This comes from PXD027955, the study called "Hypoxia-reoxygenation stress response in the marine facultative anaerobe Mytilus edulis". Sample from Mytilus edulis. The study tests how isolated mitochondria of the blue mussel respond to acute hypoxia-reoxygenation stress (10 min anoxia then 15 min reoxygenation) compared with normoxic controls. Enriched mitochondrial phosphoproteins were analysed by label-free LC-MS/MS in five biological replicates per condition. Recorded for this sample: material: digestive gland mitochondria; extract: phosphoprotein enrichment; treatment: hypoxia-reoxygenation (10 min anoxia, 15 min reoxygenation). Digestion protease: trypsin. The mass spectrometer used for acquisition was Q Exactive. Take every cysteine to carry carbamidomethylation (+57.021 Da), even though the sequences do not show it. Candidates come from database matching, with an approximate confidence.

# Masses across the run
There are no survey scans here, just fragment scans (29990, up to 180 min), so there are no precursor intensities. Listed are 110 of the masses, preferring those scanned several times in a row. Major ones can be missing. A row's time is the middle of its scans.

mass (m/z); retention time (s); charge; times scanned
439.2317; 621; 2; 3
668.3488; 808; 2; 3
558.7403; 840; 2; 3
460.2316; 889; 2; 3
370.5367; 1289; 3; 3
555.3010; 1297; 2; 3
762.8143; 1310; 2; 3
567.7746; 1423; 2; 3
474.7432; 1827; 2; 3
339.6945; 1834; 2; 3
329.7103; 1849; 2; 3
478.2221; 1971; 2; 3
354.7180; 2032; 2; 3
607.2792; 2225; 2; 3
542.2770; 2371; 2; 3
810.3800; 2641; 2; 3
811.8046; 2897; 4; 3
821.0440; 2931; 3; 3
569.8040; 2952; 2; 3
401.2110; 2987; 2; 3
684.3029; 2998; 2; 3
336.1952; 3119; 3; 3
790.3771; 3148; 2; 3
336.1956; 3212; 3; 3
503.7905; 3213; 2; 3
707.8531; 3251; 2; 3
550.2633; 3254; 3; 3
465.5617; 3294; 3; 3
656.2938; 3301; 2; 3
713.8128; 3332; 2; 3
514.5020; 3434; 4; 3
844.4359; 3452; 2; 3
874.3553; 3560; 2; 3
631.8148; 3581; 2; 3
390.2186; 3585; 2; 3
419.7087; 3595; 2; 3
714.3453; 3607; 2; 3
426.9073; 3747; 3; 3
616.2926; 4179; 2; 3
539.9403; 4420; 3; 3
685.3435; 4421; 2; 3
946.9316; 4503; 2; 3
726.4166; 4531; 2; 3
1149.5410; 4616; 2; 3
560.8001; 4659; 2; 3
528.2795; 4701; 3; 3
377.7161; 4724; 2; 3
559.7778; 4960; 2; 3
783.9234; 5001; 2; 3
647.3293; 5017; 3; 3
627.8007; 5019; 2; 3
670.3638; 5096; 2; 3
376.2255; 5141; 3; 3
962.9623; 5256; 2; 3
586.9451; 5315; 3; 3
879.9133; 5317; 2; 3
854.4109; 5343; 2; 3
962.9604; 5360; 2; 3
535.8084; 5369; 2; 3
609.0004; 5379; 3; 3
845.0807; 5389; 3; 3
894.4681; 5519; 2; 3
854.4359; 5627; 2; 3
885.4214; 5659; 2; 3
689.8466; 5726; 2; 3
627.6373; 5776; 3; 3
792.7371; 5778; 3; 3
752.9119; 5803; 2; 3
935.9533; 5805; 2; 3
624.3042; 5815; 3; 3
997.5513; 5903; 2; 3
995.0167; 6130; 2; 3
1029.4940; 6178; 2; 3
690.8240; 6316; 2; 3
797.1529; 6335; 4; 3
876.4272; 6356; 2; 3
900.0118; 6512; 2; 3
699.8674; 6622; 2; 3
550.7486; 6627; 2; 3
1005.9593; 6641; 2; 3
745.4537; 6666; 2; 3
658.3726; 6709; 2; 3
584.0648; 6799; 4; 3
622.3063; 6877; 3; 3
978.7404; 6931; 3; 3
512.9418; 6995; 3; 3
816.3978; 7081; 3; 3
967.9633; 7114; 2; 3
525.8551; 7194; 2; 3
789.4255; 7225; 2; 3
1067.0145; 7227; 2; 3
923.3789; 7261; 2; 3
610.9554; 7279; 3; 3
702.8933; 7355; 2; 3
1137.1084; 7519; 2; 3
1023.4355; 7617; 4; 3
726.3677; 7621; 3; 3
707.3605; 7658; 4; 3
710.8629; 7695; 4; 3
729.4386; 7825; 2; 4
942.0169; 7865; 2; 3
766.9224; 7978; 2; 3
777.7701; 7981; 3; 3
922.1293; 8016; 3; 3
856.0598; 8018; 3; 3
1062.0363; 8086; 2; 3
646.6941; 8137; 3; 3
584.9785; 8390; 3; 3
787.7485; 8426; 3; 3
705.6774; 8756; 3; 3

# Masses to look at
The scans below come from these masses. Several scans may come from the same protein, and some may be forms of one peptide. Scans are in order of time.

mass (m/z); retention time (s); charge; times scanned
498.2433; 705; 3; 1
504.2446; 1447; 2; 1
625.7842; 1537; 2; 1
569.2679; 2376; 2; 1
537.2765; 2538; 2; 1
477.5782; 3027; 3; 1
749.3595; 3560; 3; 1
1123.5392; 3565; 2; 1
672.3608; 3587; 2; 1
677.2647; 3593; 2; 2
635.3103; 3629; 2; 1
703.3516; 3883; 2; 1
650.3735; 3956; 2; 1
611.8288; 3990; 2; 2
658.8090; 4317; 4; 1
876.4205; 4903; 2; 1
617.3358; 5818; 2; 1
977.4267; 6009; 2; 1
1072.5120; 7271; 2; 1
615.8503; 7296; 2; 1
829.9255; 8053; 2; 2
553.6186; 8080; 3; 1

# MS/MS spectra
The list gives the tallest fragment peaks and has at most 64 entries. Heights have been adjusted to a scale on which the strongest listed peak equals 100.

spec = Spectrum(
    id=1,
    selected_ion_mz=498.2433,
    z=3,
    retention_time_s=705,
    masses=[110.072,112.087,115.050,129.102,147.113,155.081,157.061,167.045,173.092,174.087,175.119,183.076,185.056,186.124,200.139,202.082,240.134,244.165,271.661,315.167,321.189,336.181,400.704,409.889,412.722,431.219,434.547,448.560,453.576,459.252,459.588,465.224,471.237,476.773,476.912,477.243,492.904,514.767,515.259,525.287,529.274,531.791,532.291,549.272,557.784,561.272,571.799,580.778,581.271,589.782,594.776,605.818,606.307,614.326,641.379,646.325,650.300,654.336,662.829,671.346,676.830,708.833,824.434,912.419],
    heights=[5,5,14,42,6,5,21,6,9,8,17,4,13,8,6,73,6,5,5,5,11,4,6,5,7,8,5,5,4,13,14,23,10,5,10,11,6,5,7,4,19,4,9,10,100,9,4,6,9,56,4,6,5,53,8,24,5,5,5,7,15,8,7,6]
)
Explained peaks: 175.119 is y1 | 561.272 is y8(2+) | 589.782 is y9(2+) | 646.325 is y10(2+) | 431.219 is y10(3+) | 202.082 is b2 | 315.167 is b3 | 529.274 is y8-CH4SO(2+) | 557.784 is y9-CH4SO(2+) | 580.778 is y9-H2O(2+) | 581.271 is y9-NH3(2+) | 614.326 is y10-CH4SO(2+) | 185.056 is b2-NH3 | 174.087 is a2 | 476.912 is precursor-CH4SO(3+) | 112.087 is imm. R-NH3 | 477.243 is precursor-CH4SO(3+) M+1
Match: SNLGKEEEM[+15.9949]QRR [probable]

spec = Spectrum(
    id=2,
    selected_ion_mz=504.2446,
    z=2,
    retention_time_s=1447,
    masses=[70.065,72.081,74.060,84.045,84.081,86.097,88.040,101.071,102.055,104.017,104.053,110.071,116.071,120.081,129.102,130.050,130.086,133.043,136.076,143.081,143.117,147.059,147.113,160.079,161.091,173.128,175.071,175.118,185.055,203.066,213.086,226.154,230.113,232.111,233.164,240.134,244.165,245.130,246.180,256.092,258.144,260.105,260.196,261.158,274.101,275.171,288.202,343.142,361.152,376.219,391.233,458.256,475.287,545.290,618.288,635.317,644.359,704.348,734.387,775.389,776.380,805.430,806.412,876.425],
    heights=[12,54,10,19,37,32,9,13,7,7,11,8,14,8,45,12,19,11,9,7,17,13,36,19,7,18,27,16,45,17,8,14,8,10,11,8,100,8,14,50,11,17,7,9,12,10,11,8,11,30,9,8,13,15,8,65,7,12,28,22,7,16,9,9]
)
Explained peaks: 147.113 is y1 | 275.171 is y2 | 376.219 is y3 | 475.287 is y4 | 635.317 is y5 | 734.387 is y6 | 203.066 is b2 | 274.101 is b3 | 129.102 is y1-H2O | 130.086 is y1-NH3 | 258.144 is y2-NH3 | 458.256 is y4-NH3 | 618.288 is y5-NH3 | 185.055 is b2-H2O | 256.092 is b3-H2O | 88.040 is a1 | 175.071 is a2 | 230.113 is int(TQ) | 232.111 is int(VC-CO) | 260.105 is int(VC) | 343.142 is int(CVT-H2O) | 361.152 is int(CVT) | 72.081 is imm. V | 74.060 is imm. T | 84.045 is imm. Q-NH3 | 84.081 is imm. K-NH3 | 101.071 is imm. Q | 133.043 is imm. C(cam)
Match: DSAVCVTQK [secure]

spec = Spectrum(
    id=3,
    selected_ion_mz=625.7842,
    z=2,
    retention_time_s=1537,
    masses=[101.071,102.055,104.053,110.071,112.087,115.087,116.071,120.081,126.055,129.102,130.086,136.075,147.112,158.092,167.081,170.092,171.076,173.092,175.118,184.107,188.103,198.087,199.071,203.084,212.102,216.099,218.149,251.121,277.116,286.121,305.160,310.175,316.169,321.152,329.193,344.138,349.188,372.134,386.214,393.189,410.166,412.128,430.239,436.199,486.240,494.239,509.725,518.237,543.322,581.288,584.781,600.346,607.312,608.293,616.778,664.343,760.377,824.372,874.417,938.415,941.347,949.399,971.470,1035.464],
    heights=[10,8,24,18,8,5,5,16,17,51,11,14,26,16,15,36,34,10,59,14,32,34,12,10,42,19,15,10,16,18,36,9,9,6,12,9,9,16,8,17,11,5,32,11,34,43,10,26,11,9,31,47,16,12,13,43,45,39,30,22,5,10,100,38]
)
Explained peaks: 175.118 is y1 | 393.189 is y3 | 494.239 is y4 | 664.343 is y6 | 824.372 is y7 | 938.415 is y8 | 1035.464 is y9 | 518.237 is y9(2+) | 216.099 is b2 | 158.092 is y1-NH3 | 329.193 is y3-CH4SO | 430.239 is y4-CH4SO | 543.322 is y5-CH4SO | 600.346 is y6-CH4SO | 760.377 is y7-CH4SO | 874.417 is y8-CH4SO | 971.470 is y9-CH4SO | 486.240 is y9-CH4SO(2+) | 509.725 is y9-NH3(2+) | 198.087 is b2-H2O | 199.071 is b2-NH3 | 410.166 is b4-NH3 | 101.071 is a1 | 188.103 is a2 | 616.778 is precursor-H2O(2+) | 372.134 is int(PNC) | 104.053 is imm. M | 112.087 is imm. R-NH3
Match: QSPNCGLTAM[+15.9949]R [secure]

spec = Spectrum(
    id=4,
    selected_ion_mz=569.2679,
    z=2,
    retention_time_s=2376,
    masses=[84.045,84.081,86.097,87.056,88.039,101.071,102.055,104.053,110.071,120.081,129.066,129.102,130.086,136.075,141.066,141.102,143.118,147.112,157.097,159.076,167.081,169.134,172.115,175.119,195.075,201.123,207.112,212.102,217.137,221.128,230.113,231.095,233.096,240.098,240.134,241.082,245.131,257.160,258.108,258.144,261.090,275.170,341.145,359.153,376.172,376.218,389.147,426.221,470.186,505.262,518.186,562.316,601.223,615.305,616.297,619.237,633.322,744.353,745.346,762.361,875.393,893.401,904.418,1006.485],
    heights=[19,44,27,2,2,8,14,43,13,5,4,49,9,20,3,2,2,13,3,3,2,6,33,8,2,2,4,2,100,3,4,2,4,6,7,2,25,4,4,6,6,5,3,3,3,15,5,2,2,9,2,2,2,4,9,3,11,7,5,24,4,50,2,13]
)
Explained peaks: 147.112 is y1 | 275.170 is y2 | 376.218 is y3 | 505.262 is y4 | 633.322 is y5 | 762.361 is y6 | 893.401 is y7 | 1006.485 is y8 | 245.131 is b2 | 376.172 is b3 | 129.102 is y1-H2O | 130.086 is y1-NH3 | 257.160 is y2-H2O | 258.144 is y2-NH3 | 615.305 is y5-H2O | 616.297 is y5-NH3 | 744.353 is y6-H2O | 875.393 is y7-H2O | 217.137 is a2 | 212.102 is int(TQ-H2O) | 230.113 is int(TQ) | 231.095 is int(ET) | 233.096 is int(ME-CO) | 240.098 is int(EQ-H2O) | 258.108 is int(EQ) | 261.090 is int(ME) | 341.145 is int(QET-H2O) | 359.153 is int(QET) | 389.147 is int(MEQ) | 84.045 is imm. E-H2O | 84.081 is imm. K-NH3 | 86.097 is imm. L/I | 101.071 is imm. Q | 102.055 is imm. E | 104.053 is imm. M
Match: MLMEQETQK [secure]

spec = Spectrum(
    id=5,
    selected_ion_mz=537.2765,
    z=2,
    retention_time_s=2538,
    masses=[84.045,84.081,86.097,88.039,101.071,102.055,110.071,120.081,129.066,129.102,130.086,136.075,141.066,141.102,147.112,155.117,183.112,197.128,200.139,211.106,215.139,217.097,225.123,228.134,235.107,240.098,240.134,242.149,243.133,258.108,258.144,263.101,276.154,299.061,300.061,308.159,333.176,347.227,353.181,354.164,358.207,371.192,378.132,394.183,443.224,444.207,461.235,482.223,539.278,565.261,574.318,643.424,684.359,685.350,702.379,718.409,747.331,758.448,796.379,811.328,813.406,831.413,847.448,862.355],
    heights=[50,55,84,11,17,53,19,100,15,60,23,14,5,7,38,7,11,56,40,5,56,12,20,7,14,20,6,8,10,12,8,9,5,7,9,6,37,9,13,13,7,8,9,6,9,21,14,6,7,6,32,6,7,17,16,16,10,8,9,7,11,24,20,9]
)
Explained peaks: 147.112 is y1 | 276.154 is y2 | 333.176 is y3 | 461.235 is y4 | 574.318 is y5 | 702.379 is y6 | 831.413 is y7 | 243.133 is b2 | 129.102 is y1-H2O | 130.086 is y1-NH3 | 258.144 is y2-H2O | 443.224 is y4-H2O | 444.207 is y4-NH3 | 684.359 is y6-H2O | 685.350 is y6-NH3 | 813.406 is y7-H2O | 225.123 is b2-H2O | 354.164 is b3-H2O | 482.223 is b4-H2O | 102.055 is a1 | 215.139 is a2 | 240.098 is int(EQ-H2O) | 242.149 is int(QL) | 258.108 is int(EQ) | 353.181 is int(LEQ-H2O) | 371.192 is int(LEQ) | 84.045 is imm. E-H2O | 84.081 is imm. K-NH3 | 86.097 is imm. L/I | 101.071 is imm. Q
Match: ELEQLQGEK [secure]

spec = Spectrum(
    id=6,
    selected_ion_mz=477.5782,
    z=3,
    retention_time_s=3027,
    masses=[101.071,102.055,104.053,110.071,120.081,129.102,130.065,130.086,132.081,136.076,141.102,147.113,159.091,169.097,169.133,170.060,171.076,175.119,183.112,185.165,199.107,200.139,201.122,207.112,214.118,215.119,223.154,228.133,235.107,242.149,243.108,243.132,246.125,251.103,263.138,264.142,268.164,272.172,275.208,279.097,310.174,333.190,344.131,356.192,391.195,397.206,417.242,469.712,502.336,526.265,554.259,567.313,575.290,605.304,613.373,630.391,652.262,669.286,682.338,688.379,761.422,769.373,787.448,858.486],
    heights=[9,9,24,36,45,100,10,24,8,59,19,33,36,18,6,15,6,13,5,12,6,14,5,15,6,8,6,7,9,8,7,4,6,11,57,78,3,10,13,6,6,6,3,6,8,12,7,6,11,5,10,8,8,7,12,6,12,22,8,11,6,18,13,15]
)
Explained peaks: 147.113 is y1 | 275.208 is y2 | 502.336 is y4 | 630.391 is y5 | 391.195 is b3 | 554.259 is b4 | 669.286 is b5 | 129.102 is y1-H2O | 130.086 is y1-NH3 | 652.262 is b5-NH3 | 526.265 is a4 | 356.192 is int(QNL) | 101.071 is imm. Q | 104.053 is imm. M | 120.081 is imm. F | 136.076 is imm. Y
Match: KFDYDMQNLKK isolated at M+1 [secure]

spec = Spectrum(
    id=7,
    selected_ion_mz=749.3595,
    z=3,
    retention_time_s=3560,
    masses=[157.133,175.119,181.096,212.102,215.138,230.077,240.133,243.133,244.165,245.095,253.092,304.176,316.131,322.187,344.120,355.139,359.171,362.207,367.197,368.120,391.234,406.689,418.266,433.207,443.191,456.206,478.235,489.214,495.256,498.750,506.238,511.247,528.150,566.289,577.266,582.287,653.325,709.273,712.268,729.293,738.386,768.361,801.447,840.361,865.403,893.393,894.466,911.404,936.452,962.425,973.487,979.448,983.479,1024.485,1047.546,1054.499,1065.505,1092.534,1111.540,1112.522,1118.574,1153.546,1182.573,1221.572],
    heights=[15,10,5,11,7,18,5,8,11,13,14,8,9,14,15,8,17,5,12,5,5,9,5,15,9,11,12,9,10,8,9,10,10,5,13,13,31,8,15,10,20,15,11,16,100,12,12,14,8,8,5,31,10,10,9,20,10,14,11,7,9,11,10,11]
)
Explained peaks: 367.197 is y3 | 495.256 is y4 | 566.289 is y5 | 653.325 is y6 | 768.361 is y7 | 865.403 is y8 | 433.207 is y8(2+) | 979.448 is y9 | 1092.534 is y10 | 1221.572 is y11 | 962.425 is y17(2+) | 322.187 is b3 | 712.268 is b6 | 840.361 is b7 | 911.404 is b8 | 456.206 is b8(2+) | 1024.485 is b9 | 1153.546 is b10 | 577.266 is b10(2+) | 478.235 is y4-NH3 | 304.176 is b3-H2O | 893.393 is b8-H2O | 157.133 is a2 | 212.102 is int(NP) | 215.138 is int(IE-CO) | 243.133 is int(IE) | 253.092 is int(HD) | 528.150 is int(HDCD)
Match: AIHDCDKAIELNPDSAQGYK isolated at M+1 [secure]

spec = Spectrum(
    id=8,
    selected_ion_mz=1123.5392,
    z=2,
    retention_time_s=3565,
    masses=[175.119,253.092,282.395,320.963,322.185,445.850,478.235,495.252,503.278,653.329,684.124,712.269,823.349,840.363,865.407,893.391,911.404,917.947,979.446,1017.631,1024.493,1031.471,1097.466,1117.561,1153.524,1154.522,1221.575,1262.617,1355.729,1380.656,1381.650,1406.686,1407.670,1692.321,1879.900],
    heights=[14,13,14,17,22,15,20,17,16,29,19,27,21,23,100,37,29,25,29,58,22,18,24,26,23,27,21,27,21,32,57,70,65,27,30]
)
Explained peaks: 495.252 is y4 | 653.329 is y6 | 865.407 is y8 | 979.446 is y9 | 1221.575 is y11 | 322.185 is b3 | 712.269 is b6 | 840.363 is b7 | 911.404 is b8 | 1024.493 is b9 | 1153.524 is b10 | 1380.656 is b12 | 478.235 is y4-NH3 | 823.349 is b7-NH3 | 893.391 is b8-H2O | 253.092 is int(HD) | 1154.522 is b10 M+1 | 1381.650 is b12 M+1
Match: AIHDCDKAIELNPDSAQGYK isolated at M+1 [secure]

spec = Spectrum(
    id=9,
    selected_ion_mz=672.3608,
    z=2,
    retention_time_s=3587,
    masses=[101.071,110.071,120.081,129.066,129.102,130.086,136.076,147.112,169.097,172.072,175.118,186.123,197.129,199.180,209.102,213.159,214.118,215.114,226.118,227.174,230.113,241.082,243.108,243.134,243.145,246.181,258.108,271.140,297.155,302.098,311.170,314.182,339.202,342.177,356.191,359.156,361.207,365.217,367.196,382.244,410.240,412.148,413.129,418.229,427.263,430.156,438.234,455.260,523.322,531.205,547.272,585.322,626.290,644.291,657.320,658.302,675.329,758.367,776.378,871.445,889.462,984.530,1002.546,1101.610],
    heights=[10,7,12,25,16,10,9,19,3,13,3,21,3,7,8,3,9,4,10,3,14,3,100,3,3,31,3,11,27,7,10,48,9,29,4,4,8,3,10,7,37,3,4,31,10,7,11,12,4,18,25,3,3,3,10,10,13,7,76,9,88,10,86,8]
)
Explained peaks: 147.112 is y1 | 246.181 is y2 | 361.207 is y3 | 418.229 is y4 | 547.272 is y5 | 675.329 is y6 | 776.378 is y7 | 889.462 is y8 | 1002.546 is y9 | 1101.610 is y10 | 129.066 is b2 | 243.108 is b3 | 342.177 is b4 | 455.260 is b5 | 129.102 is y1-H2O | 130.086 is y1-NH3 | 657.320 is y6-H2O | 658.302 is y6-NH3 | 758.367 is y7-H2O | 871.445 is y8-H2O | 984.530 is y9-H2O | 438.234 is b5-NH3 | 101.071 is a2 | 215.114 is a3 | 314.182 is a4 | 427.263 is a5 | 172.072 is int(GN) | 186.123 is int(NV-CO) | 199.180 is int(LL-CO) | 213.159 is int(VL) | 214.118 is int(NV) | 227.174 is int(LL) | 230.113 is int(TQ) | 258.108 is int(QE) | 271.140 is int(GNV) | 302.098 is int(EGD) | 359.156 is int(TQE) | 430.156 is int(QEGD)
Match: AGNVLLTQEGDVK [secure]

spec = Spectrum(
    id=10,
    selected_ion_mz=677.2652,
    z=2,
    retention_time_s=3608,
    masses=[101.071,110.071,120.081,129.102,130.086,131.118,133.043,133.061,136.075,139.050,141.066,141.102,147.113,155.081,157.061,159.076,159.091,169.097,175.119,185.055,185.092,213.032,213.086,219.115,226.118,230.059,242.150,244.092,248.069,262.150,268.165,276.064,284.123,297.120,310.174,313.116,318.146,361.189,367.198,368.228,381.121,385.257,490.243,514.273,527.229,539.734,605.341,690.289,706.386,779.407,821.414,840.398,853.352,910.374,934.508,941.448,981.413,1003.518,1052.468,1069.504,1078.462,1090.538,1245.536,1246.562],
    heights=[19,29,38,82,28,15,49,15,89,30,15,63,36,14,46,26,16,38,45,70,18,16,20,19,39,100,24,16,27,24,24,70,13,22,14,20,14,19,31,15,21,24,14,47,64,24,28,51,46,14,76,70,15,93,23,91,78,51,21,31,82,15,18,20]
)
Explained peaks: 147.113 is y1 | 310.174 is y2 | 367.198 is y3 | 527.229 is y4 | 690.289 is y5 | 853.352 is y6 | 910.374 is y7 | 981.413 is y8 | 1078.462 is y9 | 539.734 is y9(2+) | 276.064 is b2 | 129.102 is y1-H2O | 130.086 is y1-NH3 | 133.043 is a1 | 248.069 is a2 | 226.118 is int(PAG) | 284.123 is int(DPA) | 381.121 is int(YCG) | 136.075 is imm. Y
Match: CDPAGYYCGYK [secure]

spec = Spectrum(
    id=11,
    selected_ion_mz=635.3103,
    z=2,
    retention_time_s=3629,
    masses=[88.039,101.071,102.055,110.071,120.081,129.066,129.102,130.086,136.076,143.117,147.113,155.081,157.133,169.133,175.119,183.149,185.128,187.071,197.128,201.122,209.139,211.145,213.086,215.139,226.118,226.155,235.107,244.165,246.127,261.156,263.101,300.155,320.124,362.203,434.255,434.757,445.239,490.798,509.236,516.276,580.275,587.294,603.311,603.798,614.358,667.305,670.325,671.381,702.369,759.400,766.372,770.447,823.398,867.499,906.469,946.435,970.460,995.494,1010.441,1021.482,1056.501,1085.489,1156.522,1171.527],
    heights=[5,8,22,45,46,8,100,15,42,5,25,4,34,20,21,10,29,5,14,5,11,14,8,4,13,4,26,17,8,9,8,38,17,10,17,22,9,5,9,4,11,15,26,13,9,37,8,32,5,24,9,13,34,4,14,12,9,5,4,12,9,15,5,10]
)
Explained peaks: 147.113 is y1 | 362.203 is y3 | 509.236 is y4 | 580.275 is y5 | 667.305 is y6 | 766.372 is y7 | 823.398 is y8 | 970.460 is y9 | 1085.489 is y10 | 1156.522 is y11 | 185.128 is b2 | 300.155 is b3 | 603.311 is b6 | 129.102 is y1-H2O | 130.086 is y1-NH3 | 445.239 is y4-CH4SO | 516.276 is y5-CH4SO | 759.400 is y8-CH4SO | 906.469 is y9-CH4SO | 157.133 is a2 | 320.124 is int(DFG) | 88.039 is imm. D | 120.081 is imm. F
Match: LADFGVSAM[+15.9949]NTK [secure]

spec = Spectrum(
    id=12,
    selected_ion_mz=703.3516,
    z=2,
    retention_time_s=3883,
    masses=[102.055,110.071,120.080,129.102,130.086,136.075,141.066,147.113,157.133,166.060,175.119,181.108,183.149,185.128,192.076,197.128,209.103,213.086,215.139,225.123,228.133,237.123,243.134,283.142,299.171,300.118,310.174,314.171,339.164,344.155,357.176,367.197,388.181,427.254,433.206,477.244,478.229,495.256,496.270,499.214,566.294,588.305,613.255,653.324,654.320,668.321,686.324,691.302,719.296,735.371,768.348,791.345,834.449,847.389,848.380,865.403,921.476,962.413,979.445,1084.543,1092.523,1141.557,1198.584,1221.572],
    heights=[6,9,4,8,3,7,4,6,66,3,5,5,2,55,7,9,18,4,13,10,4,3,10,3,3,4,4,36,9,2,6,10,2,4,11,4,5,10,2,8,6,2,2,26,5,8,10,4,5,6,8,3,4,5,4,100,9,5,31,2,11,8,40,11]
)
Explained peaks: 147.113 is y1 | 310.174 is y2 | 367.197 is y3 | 495.256 is y4 | 566.294 is y5 | 653.324 is y6 | 768.348 is y7 | 865.403 is y8 | 433.206 is y8(2+) | 979.445 is y9 | 1092.523 is y10 | 1221.572 is y11 | 185.128 is b2 | 314.171 is b3 | 427.254 is b4 | 129.102 is y1-H2O | 130.086 is y1-NH3 | 477.244 is y4-H2O | 478.229 is y4-NH3 | 847.389 is y8-H2O | 848.380 is y8-NH3 | 962.413 is y9-NH3 | 735.371 is b7-H2O | 157.133 is a2 | 213.086 is int(PD) | 215.139 is int(IE-CO) | 225.123 is int(IE-H2O) | 228.133 is int(LN) | 243.134 is int(IE) | 300.118 is int(PDS) | 339.164 is int(ELN-H2O) | 344.155 is int(SAQG) | 357.176 is int(ELN) | 499.214 is int(PDSAQ) | 102.055 is imm. E | 136.075 is imm. Y
Match: AIELNPDSAQGYK [secure]

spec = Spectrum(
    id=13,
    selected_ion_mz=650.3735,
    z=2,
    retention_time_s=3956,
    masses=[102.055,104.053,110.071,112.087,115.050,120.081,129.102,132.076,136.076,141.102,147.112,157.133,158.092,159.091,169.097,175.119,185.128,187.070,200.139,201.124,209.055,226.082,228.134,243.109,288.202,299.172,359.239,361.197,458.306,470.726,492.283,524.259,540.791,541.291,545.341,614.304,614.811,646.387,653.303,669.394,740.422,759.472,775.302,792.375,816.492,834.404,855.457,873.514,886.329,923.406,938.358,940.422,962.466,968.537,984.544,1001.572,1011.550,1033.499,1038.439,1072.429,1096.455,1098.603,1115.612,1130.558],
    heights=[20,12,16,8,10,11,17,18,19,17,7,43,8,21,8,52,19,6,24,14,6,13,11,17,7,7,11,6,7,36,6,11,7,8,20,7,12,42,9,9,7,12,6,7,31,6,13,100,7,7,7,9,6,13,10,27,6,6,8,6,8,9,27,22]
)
Explained peaks: 175.119 is y1 | 288.202 is y2 | 359.239 is y3 | 458.306 is y4 | 545.341 is y5 | 646.387 is y6 | 759.472 is y7 | 816.492 is y8 | 873.514 is y9 | 1001.572 is y10 | 1115.612 is y11 | 185.128 is b2 | 299.172 is b3 | 158.092 is y1-NH3 | 984.544 is y10-NH3 | 492.283 is y10-H2O(2+) | 157.133 is a2 | 115.050 is int(GG) | 200.139 is int(IN-CO) | 228.134 is int(IN) | 243.109 is int(NQ) | 112.087 is imm. R-NH3
Match: AINQGGLTSVAIR [secure]

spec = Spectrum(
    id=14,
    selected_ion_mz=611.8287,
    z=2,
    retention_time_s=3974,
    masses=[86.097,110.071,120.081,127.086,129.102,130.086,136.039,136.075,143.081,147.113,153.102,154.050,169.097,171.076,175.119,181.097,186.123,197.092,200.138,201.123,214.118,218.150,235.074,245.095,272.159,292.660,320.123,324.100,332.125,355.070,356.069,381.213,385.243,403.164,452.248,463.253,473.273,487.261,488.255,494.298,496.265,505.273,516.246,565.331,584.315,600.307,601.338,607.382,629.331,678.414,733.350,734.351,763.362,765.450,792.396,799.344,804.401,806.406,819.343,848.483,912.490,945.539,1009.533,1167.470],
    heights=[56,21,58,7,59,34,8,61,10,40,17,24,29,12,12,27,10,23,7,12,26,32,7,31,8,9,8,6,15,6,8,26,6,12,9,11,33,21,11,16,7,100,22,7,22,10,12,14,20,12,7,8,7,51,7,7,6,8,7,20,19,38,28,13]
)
Explained peaks: 147.113 is y1 | 218.150 is y2 | 381.213 is y3 | 494.298 is y4 | 607.382 is y5 | 678.414 is y6 | 765.450 is y7 | 912.490 is y8 | 1009.533 is y9 | 505.273 is y9(2+) | 214.118 is b2 | 129.102 is y1-H2O | 130.086 is y1-NH3 | 200.138 is y2-H2O | 201.123 is y2-NH3 | 848.483 is y8-CH4SO | 945.539 is y9-CH4SO | 473.273 is y9-CH4SO(2+) | 496.265 is y9-H2O(2+) | 197.092 is b2-NH3 | 186.123 is a2 | 235.074 is int(M[+15.9949]S) | 245.095 is int(PM[+15.9949]) | 272.159 is int(SAL) | 332.125 is int(PM[+15.9949]S) | 385.243 is int(SALL) | 403.164 is int(PM[+15.9949]SA) | 516.246 is int(PM[+15.9949]SAL) | 629.331 is int(PM[+15.9949]SALL) | 86.097 is imm. L/I | 136.075 is imm. Y
Match: VNPM[+15.9949]SALLYAK [secure]

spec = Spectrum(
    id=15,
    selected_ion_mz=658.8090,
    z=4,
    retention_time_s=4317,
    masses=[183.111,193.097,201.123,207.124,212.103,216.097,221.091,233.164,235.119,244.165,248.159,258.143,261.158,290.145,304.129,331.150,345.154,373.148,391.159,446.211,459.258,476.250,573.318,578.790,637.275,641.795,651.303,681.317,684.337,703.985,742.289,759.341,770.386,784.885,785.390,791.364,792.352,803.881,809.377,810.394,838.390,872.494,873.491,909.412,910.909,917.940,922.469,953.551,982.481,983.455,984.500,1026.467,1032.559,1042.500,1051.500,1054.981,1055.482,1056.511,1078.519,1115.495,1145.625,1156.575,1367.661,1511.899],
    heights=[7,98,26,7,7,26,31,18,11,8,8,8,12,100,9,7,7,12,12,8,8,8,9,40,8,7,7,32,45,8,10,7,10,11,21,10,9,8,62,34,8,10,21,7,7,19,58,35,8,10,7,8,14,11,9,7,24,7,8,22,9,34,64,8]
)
Explained peaks: 290.145 is y2 | 681.317 is y5 | 809.377 is y6 | 922.469 is y7 | 1156.575 is y9 | 578.790 is y9(2+) | 1367.661 is y11 | 684.337 is y11(2+) | 1026.467 is y17(2+) | 1054.981 is y18(2+) | 221.091 is b2 | 791.364 is y6-H2O | 792.352 is y6-NH3 | 1042.500 is y8-NH3 | 304.129 is b3-H2O | 391.159 is b4-H2O | 193.097 is a2 | 183.111 is int(SL-H2O) | 201.123 is int(SL) | 207.124 is int(HP-CO) | 212.103 is int(PN) | 216.097 is int(NT) | 235.119 is int(HP) | 258.143 is int(SLG) | 446.211 is int(HPNP) | 1055.482 is y18(2+) M+1
Match: GYTSLGSMNNTHPNPHLQYIDDR isolated at M+2 [probable]

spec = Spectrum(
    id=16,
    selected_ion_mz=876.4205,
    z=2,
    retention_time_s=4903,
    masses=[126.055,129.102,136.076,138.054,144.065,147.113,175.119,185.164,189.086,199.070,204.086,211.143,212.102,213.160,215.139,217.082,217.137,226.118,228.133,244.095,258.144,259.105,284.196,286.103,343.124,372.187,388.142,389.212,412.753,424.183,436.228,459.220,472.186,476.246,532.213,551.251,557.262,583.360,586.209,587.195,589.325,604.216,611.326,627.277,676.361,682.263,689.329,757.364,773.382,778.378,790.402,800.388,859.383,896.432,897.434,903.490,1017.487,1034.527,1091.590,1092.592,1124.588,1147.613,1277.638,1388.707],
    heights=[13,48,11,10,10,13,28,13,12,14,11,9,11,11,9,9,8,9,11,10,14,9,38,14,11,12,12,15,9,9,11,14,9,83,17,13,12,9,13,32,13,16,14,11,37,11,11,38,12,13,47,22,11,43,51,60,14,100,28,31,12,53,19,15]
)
Explained peaks: 147.113 is y1 | 389.212 is y3 | 476.246 is y4 | 589.325 is y5 | 676.361 is y6 | 790.402 is y7 | 903.490 is y8 | 1034.527 is y9 | 1147.613 is y10 | 217.082 is b2 | 604.216 is b6 | 129.102 is y1-H2O | 258.144 is y2-NH3 | 372.187 is y3-NH3 | 459.220 is y4-NH3 | 773.382 is y7-NH3 | 199.070 is b2-H2O | 286.103 is b3-H2O | 343.124 is b4-H2O | 586.209 is b6-H2O | 587.195 is b6-NH3 | 189.086 is a2 | 228.133 is int(IN) | 244.095 is int(NE) | 259.105 is int(SGN)
Match: DTSGNEIMINSISNQK isolated at M+1 [secure]

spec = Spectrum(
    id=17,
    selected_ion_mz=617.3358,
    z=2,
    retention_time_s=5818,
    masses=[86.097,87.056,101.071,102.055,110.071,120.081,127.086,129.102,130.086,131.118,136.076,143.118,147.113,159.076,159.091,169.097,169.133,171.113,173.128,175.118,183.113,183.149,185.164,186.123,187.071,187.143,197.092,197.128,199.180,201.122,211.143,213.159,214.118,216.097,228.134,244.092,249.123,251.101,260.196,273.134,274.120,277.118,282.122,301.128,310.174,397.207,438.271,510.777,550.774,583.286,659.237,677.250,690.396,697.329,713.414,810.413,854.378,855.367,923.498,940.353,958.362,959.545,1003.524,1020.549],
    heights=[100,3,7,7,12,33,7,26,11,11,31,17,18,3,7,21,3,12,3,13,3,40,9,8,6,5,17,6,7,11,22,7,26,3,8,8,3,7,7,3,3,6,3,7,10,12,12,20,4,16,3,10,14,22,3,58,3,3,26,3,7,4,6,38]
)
Explained peaks: 147.113 is y1 | 310.174 is y2 | 397.207 is y3 | 583.286 is y4 | 697.329 is y5 | 810.413 is y6 | 923.498 is y7 | 1020.549 is y8 | 510.777 is y8(2+) | 214.118 is b2 | 129.102 is y1-H2O | 130.086 is y1-NH3 | 1003.524 is y8-NH3 | 197.092 is b2-NH3 | 186.123 is a2 | 183.149 is int(PL-CO) | 211.143 is int(PL) | 228.134 is int(LN) | 251.101 is int(SY) | 273.134 is int(NW-CO) | 274.120 is int(WS) | 301.128 is int(NW) | 438.271 is int(NPLL) | 86.097 is imm. L/I | 87.056 is imm. N | 136.076 is imm. Y | 159.091 is imm. W
Match: VNPLLNWSYK [secure]

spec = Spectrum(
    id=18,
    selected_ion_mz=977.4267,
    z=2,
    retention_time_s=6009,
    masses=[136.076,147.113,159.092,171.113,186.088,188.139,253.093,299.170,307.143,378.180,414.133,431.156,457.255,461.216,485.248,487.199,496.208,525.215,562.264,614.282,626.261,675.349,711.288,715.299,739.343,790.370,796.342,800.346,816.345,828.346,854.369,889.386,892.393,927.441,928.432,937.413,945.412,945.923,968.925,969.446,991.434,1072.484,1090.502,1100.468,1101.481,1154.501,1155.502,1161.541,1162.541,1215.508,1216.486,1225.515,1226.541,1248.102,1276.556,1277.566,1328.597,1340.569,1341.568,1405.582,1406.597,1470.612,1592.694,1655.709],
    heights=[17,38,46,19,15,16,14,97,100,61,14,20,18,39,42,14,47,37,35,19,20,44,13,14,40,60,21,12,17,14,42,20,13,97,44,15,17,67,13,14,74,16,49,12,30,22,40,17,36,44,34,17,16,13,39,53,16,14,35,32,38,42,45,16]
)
Explained peaks: 147.113 is y1 | 307.143 is y2 | 378.180 is y3 | 525.215 is y4 | 626.261 is y5 | 739.343 is y6 | 854.369 is y7 | 991.434 is y8 | 1154.501 is y9 | 1225.515 is y10 | 1340.569 is y11 | 1655.709 is y13 | 828.346 is y13(2+) | 171.113 is b2 | 299.170 is b3 | 485.248 is b4 | 614.282 is b5 | 800.346 is b7 | 1100.468 is b9 | 1215.508 is b10 | 1328.597 is b11 | 461.216 is y4-CH4SO | 562.264 is y5-CH4SO | 675.349 is y6-CH4SO | 790.370 is y7-CH4SO | 1090.502 is y9-CH4SO | 1276.556 is y11-CH4SO | 796.342 is y13-CH4SO(2+) | 945.412 is b8-H2O | 457.255 is a4 | 1072.484 is a9 | 968.925 is precursor-NH3(2+) | 186.088 is int(GQ) | 253.093 is int(HD) | 431.156 is int(WED) | 136.076 is imm. Y | 159.092 is imm. W | 1277.566 is y11-CH4SO M+1
Match: LGQWEDAYHDLTM[+15.9949]ACK [secure]

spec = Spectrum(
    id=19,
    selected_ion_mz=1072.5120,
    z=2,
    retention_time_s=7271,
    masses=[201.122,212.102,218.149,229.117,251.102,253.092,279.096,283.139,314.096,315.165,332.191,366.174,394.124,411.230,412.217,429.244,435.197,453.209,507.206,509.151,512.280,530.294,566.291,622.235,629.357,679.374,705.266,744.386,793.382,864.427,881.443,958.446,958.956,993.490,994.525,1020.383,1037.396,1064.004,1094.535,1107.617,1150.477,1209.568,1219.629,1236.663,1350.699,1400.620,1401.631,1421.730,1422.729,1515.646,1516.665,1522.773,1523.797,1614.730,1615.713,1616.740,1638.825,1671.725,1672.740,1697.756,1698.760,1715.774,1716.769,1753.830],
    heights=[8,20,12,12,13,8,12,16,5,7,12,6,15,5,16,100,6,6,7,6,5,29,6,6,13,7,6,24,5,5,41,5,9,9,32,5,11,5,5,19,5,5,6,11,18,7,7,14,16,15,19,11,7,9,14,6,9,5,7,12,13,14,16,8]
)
Explained peaks: 218.149 is y2 | 332.191 is y3 | 429.244 is y4 | 530.294 is y5 | 629.357 is y6 | 744.386 is y7 | 881.443 is y8 | 994.525 is y9 | 1107.617 is y10 | 1236.663 is y11 | 1350.699 is y12 | 1421.730 is y13 | 1522.773 is y14 | 958.446 is y17(2+) | 229.117 is b2 | 507.206 is b4 | 622.235 is b5 | 1037.396 is b9 | 1150.477 is b10 | 1400.620 is b12 | 1515.646 is b13 | 1614.730 is b14 | 1715.774 is b15 | 315.165 is y3-NH3 | 411.230 is y4-H2O | 412.217 is y4-NH3 | 512.280 is y5-H2O | 864.427 is y8-NH3 | 1219.629 is y11-NH3 | 705.266 is b6-H2O | 1020.383 is b9-NH3 | 1697.756 is b15-H2O | 1698.760 is b15-NH3 | 201.122 is a2 | 1064.004 is precursor-NH3(2+) | 212.102 is int(PN) | 251.102 is int(DY-CO) | 253.092 is int(HD) | 279.096 is int(DY) | 283.139 is int(PNA) | 366.174 is int(LHD) | 394.124 is int(DYD) | 453.209 is int(HDVT) | 509.151 is int(DYDD) | 958.956 is y17(2+) M+1 | 1401.631 is b12 M+1 | 1422.729 is y13 M+1 | 1716.769 is b15 M+1
Match: LDYDDTANELLHDVTPNAK [secure]

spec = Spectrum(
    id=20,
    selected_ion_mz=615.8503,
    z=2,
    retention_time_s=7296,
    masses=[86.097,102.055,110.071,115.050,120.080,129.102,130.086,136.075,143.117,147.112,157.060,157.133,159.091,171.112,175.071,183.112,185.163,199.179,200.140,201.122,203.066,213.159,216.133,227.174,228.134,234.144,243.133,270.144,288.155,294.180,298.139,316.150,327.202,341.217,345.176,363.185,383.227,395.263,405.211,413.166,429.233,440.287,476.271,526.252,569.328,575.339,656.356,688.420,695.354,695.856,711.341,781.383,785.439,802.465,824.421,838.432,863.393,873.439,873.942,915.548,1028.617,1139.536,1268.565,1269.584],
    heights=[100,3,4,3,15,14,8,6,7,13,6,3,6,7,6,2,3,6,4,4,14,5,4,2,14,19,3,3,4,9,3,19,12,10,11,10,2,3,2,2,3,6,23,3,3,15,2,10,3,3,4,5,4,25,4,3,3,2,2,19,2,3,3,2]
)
Explained peaks: 147.112 is y1 | 234.144 is y2 | 363.185 is y3 | 476.271 is y4 | 575.339 is y5 | 688.420 is y6 | 802.465 is y7 | 915.548 is y8 | 203.066 is b2 | 316.150 is b3 | 429.233 is b4 | 656.356 is b6 | 129.102 is y1-H2O | 130.086 is y1-NH3 | 216.133 is y2-H2O | 345.176 is y3-H2O | 785.439 is y7-NH3 | 298.139 is b3-H2O | 526.252 is b5-NH3 | 175.071 is a2 | 288.155 is a3 | 185.163 is int(LV-CO) | 199.179 is int(IL-CO) | 200.140 is int(LN-CO) | 213.159 is int(LV) | 227.174 is int(IL) | 228.134 is int(LN) | 243.133 is int(LE) | 327.202 is int(NLV) | 341.217 is int(ILN) | 440.287 is int(LNLV) | 86.097 is imm. L/I | 102.055 is imm. E
Match: SDILNLVLESK [secure]

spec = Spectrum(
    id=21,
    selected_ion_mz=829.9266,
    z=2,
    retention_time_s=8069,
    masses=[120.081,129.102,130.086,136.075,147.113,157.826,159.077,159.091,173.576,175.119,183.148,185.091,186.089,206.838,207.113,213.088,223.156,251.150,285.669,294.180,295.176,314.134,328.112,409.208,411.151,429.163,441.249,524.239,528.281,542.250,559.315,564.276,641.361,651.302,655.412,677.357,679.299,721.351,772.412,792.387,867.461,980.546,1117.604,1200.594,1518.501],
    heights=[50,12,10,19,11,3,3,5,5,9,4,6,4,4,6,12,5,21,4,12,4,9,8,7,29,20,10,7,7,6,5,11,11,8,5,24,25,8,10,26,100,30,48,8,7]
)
Explained peaks: 147.113 is y1 | 294.180 is y2 | 441.249 is y3 | 528.281 is y4 | 641.361 is y5 | 867.461 is y7 | 980.546 is y8 | 1117.604 is y9 | 772.412 is y13(2+) | 213.088 is b2 | 328.112 is b3 | 429.163 is b4 | 542.250 is b5 | 679.299 is b6 | 792.387 is b7 | 129.102 is y1-H2O | 130.086 is y1-NH3 | 411.151 is b4-H2O | 524.239 is b5-H2O | 1200.594 is b11-H2O | 185.091 is a2 | 223.156 is int(IH-CO) | 251.150 is int(IH) | 314.134 is int(PDT) | 564.276 is int(PDTIH) | 677.357 is int(PDTIHL) | 721.351 is int(PELSFF) | 120.081 is imm. F
Match: DPDTIHLPELSFFK [secure]

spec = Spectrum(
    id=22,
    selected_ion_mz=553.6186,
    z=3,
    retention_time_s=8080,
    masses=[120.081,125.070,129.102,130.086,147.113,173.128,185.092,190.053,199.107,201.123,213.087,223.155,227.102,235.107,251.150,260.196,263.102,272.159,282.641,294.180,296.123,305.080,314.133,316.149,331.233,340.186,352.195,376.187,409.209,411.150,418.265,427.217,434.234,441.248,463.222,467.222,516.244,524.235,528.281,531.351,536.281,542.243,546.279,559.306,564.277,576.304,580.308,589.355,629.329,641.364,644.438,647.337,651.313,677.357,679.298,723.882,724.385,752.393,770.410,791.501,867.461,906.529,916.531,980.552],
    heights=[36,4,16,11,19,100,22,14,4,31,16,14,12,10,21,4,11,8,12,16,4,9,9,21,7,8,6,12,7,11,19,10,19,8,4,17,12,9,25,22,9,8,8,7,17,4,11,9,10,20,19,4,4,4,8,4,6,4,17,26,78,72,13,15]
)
The same neutral mass as scan 21, in a different charge state and at about the same time. Shared peaks include that scan's b6, y1, y2, y3, y4, y5, y7 and y8.
Explained peaks: 147.113 is y1 | 294.180 is y2 | 441.248 is y3 | 528.281 is y4 | 641.364 is y5 | 770.410 is y6 | 867.461 is y7 | 434.234 is y7(2+) | 980.552 is y8 | 559.306 is y9(2+) | 723.882 is y12(2+) | 213.087 is b2 | 542.243 is b5 | 679.298 is b6 | 129.102 is y1-H2O | 130.086 is y1-NH3 | 752.393 is y6-H2O | 411.150 is b4-H2O | 524.235 is b5-H2O | 185.092 is a2 | 296.123 is int(PDT-H2O) | 314.133 is int(PDT) | 340.186 is int(LPE) | 352.195 is int(TIH) | 427.217 is int(PDTI) | 467.222 is int(DTIH) | 564.277 is int(PDTIH) | 677.357 is int(PDTIHL) | 120.081 is imm. F | 724.385 is y12(2+) M+1
Match: DPDTIHLPELSFFK [secure]

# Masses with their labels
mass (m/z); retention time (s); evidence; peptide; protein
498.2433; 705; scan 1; SNLGKEEEM[+15.9949]QRR; SLK (A0A8S3U181)
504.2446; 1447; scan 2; DSAVCVTQK; Proteasome subunit alpha type (A0A8S3UDH9)
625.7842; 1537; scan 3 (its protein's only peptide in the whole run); QSPNCGLTAM[+15.9949]R; Uncharacterized protein (A0A8S3T404) (rests on one peptide)
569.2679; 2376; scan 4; MLMEQETQK; SLK (A0A8S3U181)
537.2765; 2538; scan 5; ELEQLQGEK; SLK (A0A8S3U181)
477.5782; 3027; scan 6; KFDYDMQNLKK isolated at M+1; SLK (A0A8S3U181)
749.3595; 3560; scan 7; AIHDCDKAIELNPDSAQGYK isolated at M+1; ST13 (A0A8S3RF16)
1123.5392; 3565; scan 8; AIHDCDKAIELNPDSAQGYK isolated at M+1; ST13 (A0A8S3RF16)
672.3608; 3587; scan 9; AGNVLLTQEGDVK; SLK (A0A8S3U181)
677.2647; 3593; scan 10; CDPAGYYCGYK; Proteasome subunit alpha type (A0A8S3UDH9)
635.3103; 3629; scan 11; LADFGVSAM[+15.9949]NTK; SLK (A0A8S3U181)
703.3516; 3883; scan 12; AIELNPDSAQGYK; ST13 (A0A8S3RF16)
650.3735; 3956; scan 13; AINQGGLTSVAIR; Proteasome subunit alpha type (A0A8S3UDH9)
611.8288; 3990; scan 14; VNPM[+15.9949]SALLYAK; ST13 (A0A8S3RF16)
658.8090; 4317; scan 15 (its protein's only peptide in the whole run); GYTSLGSMNNTHPNPHLQYIDDR isolated at M+2; FAD synthase (A0A8S3SHF8) (rests on one peptide)
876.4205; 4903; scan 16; DTSGNEIMINSISNQK isolated at M+1; SLK (A0A8S3U181)
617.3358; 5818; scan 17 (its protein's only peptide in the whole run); VNPLLNWSYK; FAD synthase (A0A8S3SHF8) (rests on one peptide)
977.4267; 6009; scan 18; LGQWEDAYHDLTM[+15.9949]ACK; ST13 (A0A8S3RF16)
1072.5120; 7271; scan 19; LDYDDTANELLHDVTPNAK; ST13 (A0A8S3RF16)
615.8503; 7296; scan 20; SDILNLVLESK; SLK (A0A8S3U181)
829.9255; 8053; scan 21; DPDTIHLPELSFFK; ST13 (A0A8S3RF16)
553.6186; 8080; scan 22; DPDTIHLPELSFFK; ST13 (A0A8S3RF16)

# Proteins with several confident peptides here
- Scans 1, 4, 5, 6, 9, 11, 16 and 20: 8 peptides of SLK (MEDL_49682, A0A8S3U181). These scans cover residues 164-188, 305-315, 717-732, 867-877, 1057-1068, 1149-1157 and 1160-1168 of its 1788 residues.
- Scans 2, 10 and 13: 3 peptides of Proteasome subunit alpha type (MEDL_52986, A0A8S3UDH9). These scans cover residues 31-43, 46-54 and 154-164 of its 246 residues.
- Scans 7, 8, 12, 14, 18, 19, 21 and 22: 6 peptides of ST13 (MEDL_22120, A0A8S3RF16). These scans cover residues 19-32, 144-154, 168-187 and 196-230 of its 401 residues.
- Scans 15 and 17: 2 peptides of FAD synthase (MEDL_30090, A0A8S3SHF8). These scans cover residues 129-138 and 158-180 of its 203 residues.